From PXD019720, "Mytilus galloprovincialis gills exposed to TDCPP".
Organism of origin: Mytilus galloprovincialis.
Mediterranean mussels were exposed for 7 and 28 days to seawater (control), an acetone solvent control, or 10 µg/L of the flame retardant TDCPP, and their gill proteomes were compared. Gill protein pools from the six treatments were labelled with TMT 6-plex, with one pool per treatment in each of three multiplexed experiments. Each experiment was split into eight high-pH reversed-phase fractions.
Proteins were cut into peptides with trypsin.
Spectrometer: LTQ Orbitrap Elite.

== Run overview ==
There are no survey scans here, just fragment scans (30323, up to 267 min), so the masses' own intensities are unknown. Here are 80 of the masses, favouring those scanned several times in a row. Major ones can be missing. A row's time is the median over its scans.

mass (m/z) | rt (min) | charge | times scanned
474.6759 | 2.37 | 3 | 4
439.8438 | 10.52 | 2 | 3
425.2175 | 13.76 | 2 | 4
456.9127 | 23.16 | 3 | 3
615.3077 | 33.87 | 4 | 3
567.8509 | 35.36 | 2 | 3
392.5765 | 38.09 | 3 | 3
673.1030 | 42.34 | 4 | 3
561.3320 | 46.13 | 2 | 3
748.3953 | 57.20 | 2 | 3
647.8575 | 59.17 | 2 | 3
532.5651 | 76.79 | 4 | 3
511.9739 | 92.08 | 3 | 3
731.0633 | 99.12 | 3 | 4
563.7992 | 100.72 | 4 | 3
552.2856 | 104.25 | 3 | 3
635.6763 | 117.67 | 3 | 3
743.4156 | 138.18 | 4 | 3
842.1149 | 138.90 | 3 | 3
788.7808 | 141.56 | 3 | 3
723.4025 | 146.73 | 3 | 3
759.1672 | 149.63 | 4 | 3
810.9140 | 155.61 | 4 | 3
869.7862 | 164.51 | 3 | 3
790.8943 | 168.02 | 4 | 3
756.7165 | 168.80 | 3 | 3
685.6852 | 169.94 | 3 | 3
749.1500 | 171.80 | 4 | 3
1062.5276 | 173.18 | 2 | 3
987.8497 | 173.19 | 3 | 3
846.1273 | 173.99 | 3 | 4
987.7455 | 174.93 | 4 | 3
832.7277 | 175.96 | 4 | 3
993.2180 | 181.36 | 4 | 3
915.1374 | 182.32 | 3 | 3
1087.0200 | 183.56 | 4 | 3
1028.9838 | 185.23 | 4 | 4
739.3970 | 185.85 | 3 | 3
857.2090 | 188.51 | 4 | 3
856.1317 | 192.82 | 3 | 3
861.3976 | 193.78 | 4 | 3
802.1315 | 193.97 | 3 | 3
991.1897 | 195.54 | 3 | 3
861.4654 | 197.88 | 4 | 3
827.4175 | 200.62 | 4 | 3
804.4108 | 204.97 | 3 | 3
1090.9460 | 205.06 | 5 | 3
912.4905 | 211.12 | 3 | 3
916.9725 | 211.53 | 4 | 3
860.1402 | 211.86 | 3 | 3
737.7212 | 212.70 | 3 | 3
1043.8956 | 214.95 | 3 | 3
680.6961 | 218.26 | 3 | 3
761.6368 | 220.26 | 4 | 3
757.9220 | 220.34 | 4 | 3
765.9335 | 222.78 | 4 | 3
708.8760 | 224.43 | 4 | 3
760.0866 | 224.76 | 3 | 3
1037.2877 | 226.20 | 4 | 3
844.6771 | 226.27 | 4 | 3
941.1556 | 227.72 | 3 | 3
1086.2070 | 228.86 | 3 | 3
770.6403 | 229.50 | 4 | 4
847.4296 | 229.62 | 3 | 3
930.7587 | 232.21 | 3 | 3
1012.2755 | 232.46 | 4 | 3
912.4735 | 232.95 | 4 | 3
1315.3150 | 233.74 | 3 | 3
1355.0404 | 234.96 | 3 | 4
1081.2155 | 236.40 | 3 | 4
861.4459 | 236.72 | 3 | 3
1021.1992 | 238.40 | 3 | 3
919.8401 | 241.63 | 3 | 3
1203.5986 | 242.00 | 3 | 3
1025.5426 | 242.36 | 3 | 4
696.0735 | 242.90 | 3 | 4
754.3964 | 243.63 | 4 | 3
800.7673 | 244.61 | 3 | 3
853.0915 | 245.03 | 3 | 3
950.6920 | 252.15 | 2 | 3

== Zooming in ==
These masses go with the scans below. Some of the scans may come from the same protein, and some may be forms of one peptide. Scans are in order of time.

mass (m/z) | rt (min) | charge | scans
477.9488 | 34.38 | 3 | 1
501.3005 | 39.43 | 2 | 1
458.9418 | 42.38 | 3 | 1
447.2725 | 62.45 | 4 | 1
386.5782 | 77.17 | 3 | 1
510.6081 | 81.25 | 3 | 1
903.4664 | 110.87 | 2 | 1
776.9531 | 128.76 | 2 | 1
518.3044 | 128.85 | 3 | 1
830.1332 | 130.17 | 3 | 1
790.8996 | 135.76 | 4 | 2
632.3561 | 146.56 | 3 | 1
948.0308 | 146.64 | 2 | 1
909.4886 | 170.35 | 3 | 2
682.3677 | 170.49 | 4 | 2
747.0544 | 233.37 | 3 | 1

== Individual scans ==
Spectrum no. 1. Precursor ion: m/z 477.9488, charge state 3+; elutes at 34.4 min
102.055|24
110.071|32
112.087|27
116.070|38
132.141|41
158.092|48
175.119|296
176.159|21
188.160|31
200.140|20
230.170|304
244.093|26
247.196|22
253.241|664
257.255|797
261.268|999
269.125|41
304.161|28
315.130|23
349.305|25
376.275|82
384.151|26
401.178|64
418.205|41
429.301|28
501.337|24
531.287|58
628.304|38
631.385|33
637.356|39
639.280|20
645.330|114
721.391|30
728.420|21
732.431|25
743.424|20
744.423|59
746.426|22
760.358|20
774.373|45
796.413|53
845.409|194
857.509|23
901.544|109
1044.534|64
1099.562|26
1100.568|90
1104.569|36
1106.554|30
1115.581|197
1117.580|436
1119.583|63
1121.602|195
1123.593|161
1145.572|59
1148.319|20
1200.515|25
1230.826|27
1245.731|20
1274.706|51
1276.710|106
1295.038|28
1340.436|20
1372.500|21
Peaks accounted for:
  102.055 immonium E
  112.087 immonium R-17
  158.092 y1-17
  175.119 y1
  230.170 intact tag
  304.161 y2
  401.178 y3-17
  418.205 y3
  531.287 y4
  628.304 y5-17
  645.330 y5
  774.373 y6
  845.409 y7
  901.544 b4
Interpretation: [+229.1629]-K[+229.1629]AENINER - 99%

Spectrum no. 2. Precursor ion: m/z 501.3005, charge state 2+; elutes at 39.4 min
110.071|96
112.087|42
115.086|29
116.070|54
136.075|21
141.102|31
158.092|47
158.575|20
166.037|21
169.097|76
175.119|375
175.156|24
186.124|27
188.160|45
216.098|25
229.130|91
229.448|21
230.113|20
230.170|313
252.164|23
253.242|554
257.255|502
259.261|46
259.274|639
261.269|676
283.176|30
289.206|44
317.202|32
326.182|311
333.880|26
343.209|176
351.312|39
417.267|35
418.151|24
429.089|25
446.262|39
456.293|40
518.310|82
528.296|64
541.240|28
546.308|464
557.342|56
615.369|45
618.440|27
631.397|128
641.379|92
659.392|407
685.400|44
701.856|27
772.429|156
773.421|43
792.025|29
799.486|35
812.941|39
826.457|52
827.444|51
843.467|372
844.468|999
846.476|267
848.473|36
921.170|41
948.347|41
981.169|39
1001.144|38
Peaks accounted for:
  112.087 immonium R-17
  158.092 y1-17
  175.119 y1
  229.130 y2-17
  230.170 intact tag
  289.206 a1
  317.202 b1
  326.182 y3-17
  343.209 y3
  417.267 a2
  456.293 y4
  518.310 a3
  528.296 b3-18
  546.308 b3
  557.342 y5
  631.397 a4
  641.379 b4-18
  659.392 b4
  685.400 y6
Interpretation: [+229.1629]-SQTLPAR - 95%

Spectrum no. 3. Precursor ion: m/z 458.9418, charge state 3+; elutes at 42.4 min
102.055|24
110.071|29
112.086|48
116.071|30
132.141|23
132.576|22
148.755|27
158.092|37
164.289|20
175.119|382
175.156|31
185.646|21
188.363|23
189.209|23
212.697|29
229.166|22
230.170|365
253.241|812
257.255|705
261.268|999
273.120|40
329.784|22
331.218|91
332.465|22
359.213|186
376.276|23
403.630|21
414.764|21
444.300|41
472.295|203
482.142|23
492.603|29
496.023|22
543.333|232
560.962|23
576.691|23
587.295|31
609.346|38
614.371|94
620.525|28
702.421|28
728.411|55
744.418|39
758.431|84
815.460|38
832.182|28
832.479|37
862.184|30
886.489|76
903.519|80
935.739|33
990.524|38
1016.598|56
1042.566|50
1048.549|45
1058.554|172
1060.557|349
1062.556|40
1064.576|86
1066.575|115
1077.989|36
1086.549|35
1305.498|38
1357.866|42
Peaks accounted for:
  102.055 immonium E
  112.086 immonium R-17
  158.092 y1-17
  175.119 y1
  230.170 intact tag
  273.120 y2-17
  331.218 a1
  359.213 b1
  444.300 a2
  472.295 b2
  543.333 b3
  614.371 b4
  728.411 b5
  744.418 y4-17
  815.460 y5-17
  832.479 y5
  886.489 y6-17
  903.519 y6
  1016.598 y7
Interpretation: [+229.1629]-EIAANK[+229.1629]DR - 99%

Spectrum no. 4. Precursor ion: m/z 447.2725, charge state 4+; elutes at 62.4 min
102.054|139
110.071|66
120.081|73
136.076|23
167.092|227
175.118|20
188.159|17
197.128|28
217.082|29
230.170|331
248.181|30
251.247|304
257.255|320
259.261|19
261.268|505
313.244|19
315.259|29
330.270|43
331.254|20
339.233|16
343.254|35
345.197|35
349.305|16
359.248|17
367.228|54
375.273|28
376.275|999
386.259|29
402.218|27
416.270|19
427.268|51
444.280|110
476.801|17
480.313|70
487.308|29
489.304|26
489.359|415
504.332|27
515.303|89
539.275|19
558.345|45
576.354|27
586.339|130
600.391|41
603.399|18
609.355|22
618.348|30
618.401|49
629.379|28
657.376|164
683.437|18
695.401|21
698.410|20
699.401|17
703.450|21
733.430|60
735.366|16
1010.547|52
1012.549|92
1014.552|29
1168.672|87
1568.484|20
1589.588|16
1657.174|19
Peaks accounted for:
  102.054 immonium E
  110.071 immonium H
  230.170 intact tag
  339.233 a1
  359.248 y1-17
  367.228 b1
  376.275 y1
  427.268 b3^2
  476.801 b4^2
  489.359 y2
  600.391 y3-18
  618.401 y3
  733.430 y4
  1168.672 b6
Interpretation: [+229.1629]-HK[+229.1629]EVTDELK[+229.1629] - 99%

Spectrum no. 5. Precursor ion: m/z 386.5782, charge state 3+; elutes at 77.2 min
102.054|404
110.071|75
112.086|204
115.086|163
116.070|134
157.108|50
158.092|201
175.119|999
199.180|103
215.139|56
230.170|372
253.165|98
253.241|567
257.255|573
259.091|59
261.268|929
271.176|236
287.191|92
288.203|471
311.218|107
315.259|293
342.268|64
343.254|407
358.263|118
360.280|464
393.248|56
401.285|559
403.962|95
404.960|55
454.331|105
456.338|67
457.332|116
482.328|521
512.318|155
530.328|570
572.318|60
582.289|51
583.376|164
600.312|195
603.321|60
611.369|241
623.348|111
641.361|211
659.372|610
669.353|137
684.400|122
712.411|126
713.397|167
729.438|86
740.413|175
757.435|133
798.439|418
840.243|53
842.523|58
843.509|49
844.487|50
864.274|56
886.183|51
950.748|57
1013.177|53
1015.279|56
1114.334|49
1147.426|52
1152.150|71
Peaks accounted for:
  102.054 immonium E
  112.086 immonium R-17
  157.108 y1-18
  158.092 y1-17
  175.119 y1
  230.170 intact tag
  259.091 internal EE
  271.176 y2-17
  288.203 y2
  315.259 a1
  343.254 b1
  401.285 y3
  482.328 b2-17
  512.318 y4-18
  530.328 y4
  611.369 b3-17
  641.361 y5-18
  659.372 y5
  740.413 b4-17
  757.435 b4
  798.439 y6-17
Interpretation: [+229.1629]-LREELLR - 50%; or [+229.1629]-LREELIR - 50%

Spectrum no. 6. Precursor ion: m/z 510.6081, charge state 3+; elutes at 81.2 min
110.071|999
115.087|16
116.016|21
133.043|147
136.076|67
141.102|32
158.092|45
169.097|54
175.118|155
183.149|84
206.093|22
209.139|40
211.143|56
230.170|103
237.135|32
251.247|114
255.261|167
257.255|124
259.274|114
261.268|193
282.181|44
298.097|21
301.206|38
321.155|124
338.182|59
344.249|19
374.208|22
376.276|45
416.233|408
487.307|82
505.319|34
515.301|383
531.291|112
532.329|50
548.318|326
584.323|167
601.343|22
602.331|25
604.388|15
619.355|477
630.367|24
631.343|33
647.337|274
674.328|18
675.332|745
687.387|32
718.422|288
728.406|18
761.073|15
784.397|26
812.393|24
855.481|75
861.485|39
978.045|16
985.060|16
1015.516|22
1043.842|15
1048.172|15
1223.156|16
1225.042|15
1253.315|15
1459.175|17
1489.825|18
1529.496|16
Peaks accounted for:
  110.071 immonium H
  133.043 immonium C(cam)
  136.076 immonium Y
  141.102 internal AP-28
  158.092 y1-17
  169.097 internal AP
  175.118 y1
  183.149 internal PI-28
  209.139 internal HV-28
  211.143 internal PI
  230.170 intact tag
  237.135 internal HV
  282.181 internal API
  298.097 internal C[+57.0215]H
  301.206 b1
  321.155 y2-17
  338.182 y2
  374.208 internal PIY
  416.233 b2
  487.307 a3
  515.301 b3
  531.291 y4-17
  548.318 y4
  602.331 y5-17
  619.355 y5
  647.337 a4
  675.332 b4
  718.422 y6
  784.397 a5
  812.393 b5
  855.481 y7
  1015.516 y8
Interpretation: [+229.1629]-ADVC[+57.0215]HVAPIYR - 99%

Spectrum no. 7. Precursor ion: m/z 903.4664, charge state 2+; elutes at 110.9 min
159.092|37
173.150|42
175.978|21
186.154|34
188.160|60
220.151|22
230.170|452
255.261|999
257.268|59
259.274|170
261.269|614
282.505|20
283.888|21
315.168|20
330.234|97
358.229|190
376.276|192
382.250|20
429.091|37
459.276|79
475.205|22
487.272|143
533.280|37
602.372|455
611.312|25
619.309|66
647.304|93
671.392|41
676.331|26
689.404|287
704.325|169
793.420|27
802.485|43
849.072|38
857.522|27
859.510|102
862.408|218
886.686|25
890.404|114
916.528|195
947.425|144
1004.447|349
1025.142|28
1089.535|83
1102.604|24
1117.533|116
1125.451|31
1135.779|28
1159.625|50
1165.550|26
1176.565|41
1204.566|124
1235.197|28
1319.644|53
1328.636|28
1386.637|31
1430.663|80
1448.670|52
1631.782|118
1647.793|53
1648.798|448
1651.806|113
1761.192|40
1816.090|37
Peaks accounted for:
  159.092 immonium W
  230.170 intact tag
  315.168 internal GGIS
  330.234 a1
  358.229 b1
  376.276 y1
  459.276 a2
  487.272 b2
  602.372 y3
  619.309 a3
  647.304 b3
  671.392 y4-18
  676.331 a4
  689.404 y4
  704.325 b4
  802.485 y5
  859.510 y6
  862.408 a5
  890.404 b5
  916.528 y7
  947.425 b6
  1004.447 b7
  1089.535 a8
  1102.604 y8
  1117.533 b8
  1159.625 y9
  1176.565 a9
  1204.566 b9
  1430.663 b11
Interpretation: [+229.1629]-QEC[+57.0215]GWGGISPEK[+229.1629] - 99%

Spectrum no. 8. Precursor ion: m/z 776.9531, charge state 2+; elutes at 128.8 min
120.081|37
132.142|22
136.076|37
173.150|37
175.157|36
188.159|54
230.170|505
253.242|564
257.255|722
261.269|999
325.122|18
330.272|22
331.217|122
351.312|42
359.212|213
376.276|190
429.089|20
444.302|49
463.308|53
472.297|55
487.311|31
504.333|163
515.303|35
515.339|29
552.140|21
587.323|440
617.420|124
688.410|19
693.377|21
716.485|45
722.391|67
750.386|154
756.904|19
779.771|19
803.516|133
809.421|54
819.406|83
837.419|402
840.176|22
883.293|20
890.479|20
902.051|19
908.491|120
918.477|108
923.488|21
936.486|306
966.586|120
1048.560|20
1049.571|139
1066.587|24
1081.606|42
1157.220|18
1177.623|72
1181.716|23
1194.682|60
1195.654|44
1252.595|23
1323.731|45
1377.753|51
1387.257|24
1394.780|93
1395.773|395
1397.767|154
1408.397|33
Peaks accounted for:
  136.076 immonium Y
  230.170 intact tag
  331.217 a1
  359.212 b1
  376.276 y1
  444.302 a2
  472.297 b2
  487.311 y2-17
  504.333 y2
  587.323 b3
  617.420 y3
  716.485 y4
  722.391 a4
  750.386 b4
  803.516 y5
  809.421 a5
  819.406 b5-18
  837.419 b5
  908.491 a6
  918.477 b6-18
  936.486 b6
  966.586 y6
  1049.571 b7
  1081.606 y7
  1177.623 b8
  1194.682 y8
Interpretation: [+229.1629]-ELDYSVIQK[+229.1629] - 99%

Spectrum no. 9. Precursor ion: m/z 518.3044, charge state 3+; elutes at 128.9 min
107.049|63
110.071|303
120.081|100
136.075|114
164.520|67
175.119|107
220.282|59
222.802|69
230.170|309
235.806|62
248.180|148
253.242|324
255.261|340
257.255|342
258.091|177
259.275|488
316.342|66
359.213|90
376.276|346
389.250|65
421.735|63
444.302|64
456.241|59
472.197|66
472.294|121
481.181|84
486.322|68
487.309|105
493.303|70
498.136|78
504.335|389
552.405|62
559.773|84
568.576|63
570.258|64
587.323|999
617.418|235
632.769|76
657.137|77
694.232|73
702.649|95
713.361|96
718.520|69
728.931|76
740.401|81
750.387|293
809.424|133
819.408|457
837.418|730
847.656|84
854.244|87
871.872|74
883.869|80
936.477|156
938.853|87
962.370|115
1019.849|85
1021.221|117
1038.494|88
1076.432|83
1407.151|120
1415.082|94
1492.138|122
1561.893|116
The same neutral mass as scan 8, in a different charge state and at about the same time. The peaks in common include that scan's b1, b2, b3, b4, b5, y1, y2 and y3.
Peaks accounted for:
  136.075 immonium Y
  230.170 intact tag
  359.213 b1
  376.276 y1
  444.302 a2
  472.294 b2
  486.322 y2-18
  487.309 y2-17
  504.335 y2
  587.323 b3
  617.418 y3
  750.387 b4
  809.424 a5
  819.408 b5-18
  837.418 b5
Interpretation: [+229.1629]-ELDYSVIQK[+229.1629] - 99%

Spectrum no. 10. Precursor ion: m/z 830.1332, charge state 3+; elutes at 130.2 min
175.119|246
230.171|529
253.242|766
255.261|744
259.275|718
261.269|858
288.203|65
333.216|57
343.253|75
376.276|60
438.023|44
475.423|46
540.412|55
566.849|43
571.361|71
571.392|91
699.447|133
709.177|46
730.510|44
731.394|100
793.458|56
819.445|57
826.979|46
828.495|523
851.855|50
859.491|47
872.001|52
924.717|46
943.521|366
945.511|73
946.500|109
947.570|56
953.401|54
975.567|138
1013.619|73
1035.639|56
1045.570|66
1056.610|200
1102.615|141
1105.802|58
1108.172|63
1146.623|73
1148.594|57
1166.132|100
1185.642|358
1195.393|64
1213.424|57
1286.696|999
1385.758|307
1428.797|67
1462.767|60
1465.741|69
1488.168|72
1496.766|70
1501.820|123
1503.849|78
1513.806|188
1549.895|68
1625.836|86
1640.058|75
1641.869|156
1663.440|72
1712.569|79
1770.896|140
Peaks accounted for:
  175.119 y1
  230.171 intact tag
  288.203 y2
  333.216 a1
  571.392 y5
  699.447 y6
  828.495 y7
  943.521 y8
  947.570 a4
  975.567 b4
  1056.610 y9
  1185.642 y10
  1286.696 y11
  1385.758 y12
  1496.766 y13-17
  1513.806 y13
  1641.869 y14
  1770.896 y15
Interpretation: [+229.1629]-MK[+229.1629]EQQVTELDEQAVILR - 99%

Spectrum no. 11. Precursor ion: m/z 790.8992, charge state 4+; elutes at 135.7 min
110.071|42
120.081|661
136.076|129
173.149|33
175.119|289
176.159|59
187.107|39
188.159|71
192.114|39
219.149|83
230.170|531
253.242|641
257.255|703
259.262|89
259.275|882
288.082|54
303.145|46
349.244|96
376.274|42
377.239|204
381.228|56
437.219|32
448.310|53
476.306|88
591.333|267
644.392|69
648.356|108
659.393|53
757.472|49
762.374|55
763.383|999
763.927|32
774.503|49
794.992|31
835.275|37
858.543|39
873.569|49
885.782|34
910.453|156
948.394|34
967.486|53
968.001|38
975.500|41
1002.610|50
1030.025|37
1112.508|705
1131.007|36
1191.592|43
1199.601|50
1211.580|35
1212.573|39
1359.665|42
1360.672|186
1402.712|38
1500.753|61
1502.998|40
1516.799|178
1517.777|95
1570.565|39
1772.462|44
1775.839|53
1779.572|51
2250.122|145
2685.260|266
Peaks accounted for:
  120.081 immonium F
  136.076 immonium Y
  175.119 y1
  230.170 intact tag
  288.082 internal DGD
  349.244 a1
  377.239 b1
  448.310 a2
  476.306 b2
  591.333 b3
  644.392 y3-17
  648.356 b4
  757.472 y4-17
  763.383 b5
  774.503 y4
  873.569 y5
  910.453 b6
  975.500 y14^2
  1002.610 y6
  1112.508 b8
  1199.601 y18^2
  1211.580 b9
  1212.573 b9 13C
  1402.712 y9-17
  1516.799 y10
  2685.260 y21
Interpretation: [+229.1629]-FVDGDFSDVGGYRPC[+57.0215]EQEVIK[+229.1629]ER - 99%

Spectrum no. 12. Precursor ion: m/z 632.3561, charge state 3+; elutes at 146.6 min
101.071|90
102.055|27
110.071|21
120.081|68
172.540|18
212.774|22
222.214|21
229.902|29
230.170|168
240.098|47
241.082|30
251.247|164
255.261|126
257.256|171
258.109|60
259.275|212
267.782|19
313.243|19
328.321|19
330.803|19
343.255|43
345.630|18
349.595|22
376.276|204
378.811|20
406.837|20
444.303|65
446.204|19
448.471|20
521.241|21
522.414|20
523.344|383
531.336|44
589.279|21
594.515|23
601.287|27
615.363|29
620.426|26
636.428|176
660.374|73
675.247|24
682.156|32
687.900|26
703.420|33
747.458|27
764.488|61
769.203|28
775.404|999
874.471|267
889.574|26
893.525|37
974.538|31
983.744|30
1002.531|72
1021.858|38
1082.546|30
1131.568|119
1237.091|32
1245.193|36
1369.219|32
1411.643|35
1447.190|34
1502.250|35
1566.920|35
Peaks accounted for:
  101.071 immonium Q
  102.055 immonium E
  120.081 immonium F
  230.170 intact tag
  240.098 internal QE-18
  258.109 internal QE
  343.255 b1
  376.276 y1
  444.303 b2
  523.344 y2
  531.336 b3
  636.428 y3
  660.374 b4
  747.458 y4-17
  764.488 y4
  775.404 b5
  874.471 b6
  893.525 y5
  974.538 a7
  1002.531 b7
  1131.568 b8
Interpretation: [+229.1629]-LTSEDVQEQIFK[+229.1629] - 99%

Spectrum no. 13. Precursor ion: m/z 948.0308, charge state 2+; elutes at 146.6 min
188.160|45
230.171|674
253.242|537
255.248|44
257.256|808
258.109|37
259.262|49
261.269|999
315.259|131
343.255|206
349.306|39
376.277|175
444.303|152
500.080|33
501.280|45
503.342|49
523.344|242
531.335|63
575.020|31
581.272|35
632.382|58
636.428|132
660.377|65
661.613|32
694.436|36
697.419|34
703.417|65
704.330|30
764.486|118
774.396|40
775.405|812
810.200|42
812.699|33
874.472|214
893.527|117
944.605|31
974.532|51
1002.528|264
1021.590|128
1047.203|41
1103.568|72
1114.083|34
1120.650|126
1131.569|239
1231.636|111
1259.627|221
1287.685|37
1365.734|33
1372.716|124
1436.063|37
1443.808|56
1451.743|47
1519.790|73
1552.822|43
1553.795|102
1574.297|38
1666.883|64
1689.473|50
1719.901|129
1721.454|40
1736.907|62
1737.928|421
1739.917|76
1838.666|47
Same neutral mass as scan 12, in a different charge state and at about the same time. Shared peaks include scan 12's b6, b7, b8, y1, y2, y3, y4 and y5.
Peaks accounted for:
  230.171 intact tag
  258.109 internal QE
  315.259 a1
  343.255 b1
  376.277 y1
  444.303 b2
  503.342 a3
  523.344 y2
  531.335 b3
  632.382 a4
  636.428 y3
  660.377 b4
  764.486 y4
  775.405 b5
  874.472 b6
  893.527 y5
  974.532 a7
  1002.528 b7
  1021.590 y6
  1120.650 y7
  1131.569 b8
  1231.636 a9
  1259.627 b9
  1372.716 b10
  1451.743 y10
  1519.790 b11
  1552.822 y11
Interpretation: [+229.1629]-LTSEDVQEQIFK[+229.1629] - 99%

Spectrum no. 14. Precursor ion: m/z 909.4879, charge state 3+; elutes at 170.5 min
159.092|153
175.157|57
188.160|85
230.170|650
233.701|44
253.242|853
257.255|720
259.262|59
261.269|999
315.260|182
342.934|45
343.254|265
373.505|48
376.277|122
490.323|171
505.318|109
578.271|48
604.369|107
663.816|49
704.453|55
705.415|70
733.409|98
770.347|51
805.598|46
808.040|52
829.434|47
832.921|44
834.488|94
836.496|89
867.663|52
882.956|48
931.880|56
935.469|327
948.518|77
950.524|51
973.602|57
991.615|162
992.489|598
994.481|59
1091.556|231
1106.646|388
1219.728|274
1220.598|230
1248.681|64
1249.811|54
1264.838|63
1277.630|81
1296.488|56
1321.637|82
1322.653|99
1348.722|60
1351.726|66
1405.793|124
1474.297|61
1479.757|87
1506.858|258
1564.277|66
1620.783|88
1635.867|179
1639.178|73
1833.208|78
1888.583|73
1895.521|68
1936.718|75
Peaks accounted for:
  159.092 immonium W
  230.170 intact tag
  315.260 a1
  343.254 b1
  376.277 y1
  490.323 b2
  505.318 y2
  604.369 b3
  705.415 a4
  733.409 b4
  935.469 b6
  973.602 y4-18
  991.615 y4
  992.489 b7
  1091.556 b8
  1106.646 y5
  1219.728 y6
  1220.598 b9
  1321.637 b10
  1506.858 y8
Interpretation: [+229.1629]-LFNESDGVETWIDEK[+229.1629]EK[+229.1629] - 99%

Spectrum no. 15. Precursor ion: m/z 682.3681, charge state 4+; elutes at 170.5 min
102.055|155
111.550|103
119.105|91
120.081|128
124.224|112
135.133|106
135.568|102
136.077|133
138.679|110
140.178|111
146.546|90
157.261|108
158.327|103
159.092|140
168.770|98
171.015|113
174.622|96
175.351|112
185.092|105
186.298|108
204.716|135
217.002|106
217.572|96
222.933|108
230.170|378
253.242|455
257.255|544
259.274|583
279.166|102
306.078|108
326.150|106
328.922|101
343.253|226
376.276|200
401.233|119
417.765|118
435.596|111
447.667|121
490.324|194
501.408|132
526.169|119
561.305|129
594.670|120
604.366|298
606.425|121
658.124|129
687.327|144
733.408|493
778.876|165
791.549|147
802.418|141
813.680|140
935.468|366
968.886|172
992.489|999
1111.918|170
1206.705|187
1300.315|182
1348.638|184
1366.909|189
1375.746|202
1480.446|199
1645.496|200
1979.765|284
The same neutral mass as scan 14, at another charge and at about the same time. Shared peaks include scan 14's b1, b2, b3, b4, b6, b7 and y1.
Peaks accounted for:
  102.055 immonium E
  120.081 immonium F
  159.092 immonium W
  230.170 intact tag
  343.253 b1
  376.276 y1
  490.324 b2
  604.366 b3
  733.408 b4
  935.468 b6
  992.489 b7
Interpretation: [+229.1629]-LFNESDGVETWIDEK[+229.1629]EK[+229.1629] - 90%

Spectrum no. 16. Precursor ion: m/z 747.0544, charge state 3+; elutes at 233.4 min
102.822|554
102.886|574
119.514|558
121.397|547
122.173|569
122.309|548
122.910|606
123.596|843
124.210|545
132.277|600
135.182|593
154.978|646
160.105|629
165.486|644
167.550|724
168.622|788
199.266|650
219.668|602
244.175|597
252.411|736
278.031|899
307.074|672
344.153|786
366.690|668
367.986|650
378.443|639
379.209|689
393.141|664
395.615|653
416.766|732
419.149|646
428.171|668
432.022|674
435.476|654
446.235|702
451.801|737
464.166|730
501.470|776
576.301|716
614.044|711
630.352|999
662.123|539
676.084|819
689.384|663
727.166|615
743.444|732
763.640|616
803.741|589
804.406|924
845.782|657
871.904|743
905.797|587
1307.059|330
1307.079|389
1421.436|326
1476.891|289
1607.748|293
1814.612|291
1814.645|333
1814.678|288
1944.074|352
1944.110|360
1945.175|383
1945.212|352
Peaks accounted for:
  446.235 y4
  576.301 b3
  630.352 y6
  689.384 b4
  743.444 y7
  804.406 b5
Interpretation: [+229.1629]-MNTLDTAYDELIALAAER - 90%

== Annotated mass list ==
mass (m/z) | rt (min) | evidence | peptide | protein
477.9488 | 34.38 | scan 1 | [+229.1629]-K[+229.1629]AENINER | Spectrin beta chain (A0A8B6DFL6)
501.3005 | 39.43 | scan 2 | [+229.1629]-SQTLPAR | Spectrin beta chain (A0A8B6DFL6)
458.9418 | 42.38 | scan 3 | [+229.1629]-EIAANK[+229.1629]DR | Spectrin beta chain (A0A8B6DFL6)
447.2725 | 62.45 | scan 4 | [+229.1629]-HK[+229.1629]EVTDELK[+229.1629] | Spectrin beta chain (A0A8B6DFL6)
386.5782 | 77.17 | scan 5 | [+229.1629]-LREELLR (I or L uncertain) | Spectrin beta chain (A0A8B6DFL6)
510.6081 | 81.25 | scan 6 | [+229.1629]-ADVC[+57.0215]HVAPIYR | P-type domain-containing protein (A0A8B6FNS5)
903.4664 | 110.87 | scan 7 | [+229.1629]-QEC[+57.0215]GWGGISPEK[+229.1629] | P-type domain-containing protein (A0A8B6FNS5)
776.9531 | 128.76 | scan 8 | [+229.1629]-ELDYSVIQK[+229.1629] | Eukaryotic translation initiation factor 3 subunit M (A0A8B6FAS4)
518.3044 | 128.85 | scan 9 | [+229.1629]-ELDYSVIQK[+229.1629] | Eukaryotic translation initiation factor 3 subunit M (A0A8B6FAS4)
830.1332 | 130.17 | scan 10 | [+229.1629]-MK[+229.1629]EQQVTELDEQAVILR | Spectrin beta chain (A0A8B6DFL6)
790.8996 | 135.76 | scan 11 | [+229.1629]-FVDGDFSDVGGYRPC[+57.0215]EQEVIK[+229.1629]ER | Spectrin beta chain (A0A8B6DFL6)
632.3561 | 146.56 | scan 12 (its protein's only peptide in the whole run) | [+229.1629]-LTSEDVQEQIFK[+229.1629] | Small ribosomal subunit protein uS15 (A0A8B6D7T2) (rests on one peptide)
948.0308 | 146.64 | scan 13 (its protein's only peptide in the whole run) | [+229.1629]-LTSEDVQEQIFK[+229.1629] | Small ribosomal subunit protein uS15 (A0A8B6D7T2) (rests on one peptide)
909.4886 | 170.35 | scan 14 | [+229.1629]-LFNESDGVETWIDEK[+229.1629]EK[+229.1629] | Spectrin beta chain (A0A8B6DFL6)
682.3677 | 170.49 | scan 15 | [+229.1629]-LFNESDGVETWIDEK[+229.1629]EK[+229.1629] | Spectrin beta chain (A0A8B6DFL6)
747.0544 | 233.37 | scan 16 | [+229.1629]-MNTLDTAYDELIALAAER | Spectrin beta chain (A0A8B6DFL6)

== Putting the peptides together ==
- Scans 1, 2, 3, 4, 5, 10, 11, 14, 15 and 16: 9 peptides of Spectrin beta chain (MGAL_10B079156, A0A8B6DFL6). These scans cover residues 405-411, 589-629, 785-793, 853-869, 1248-1255, 1321-1328, 1430-1446 and 2401-2407 of its 2427 residues.
- Scans 6 and 7: 2 peptides of P-type domain-containing protein (MGAL_10B026390, A0A8B6FNS5). These scans cover residues 19-41 of its 144 residues.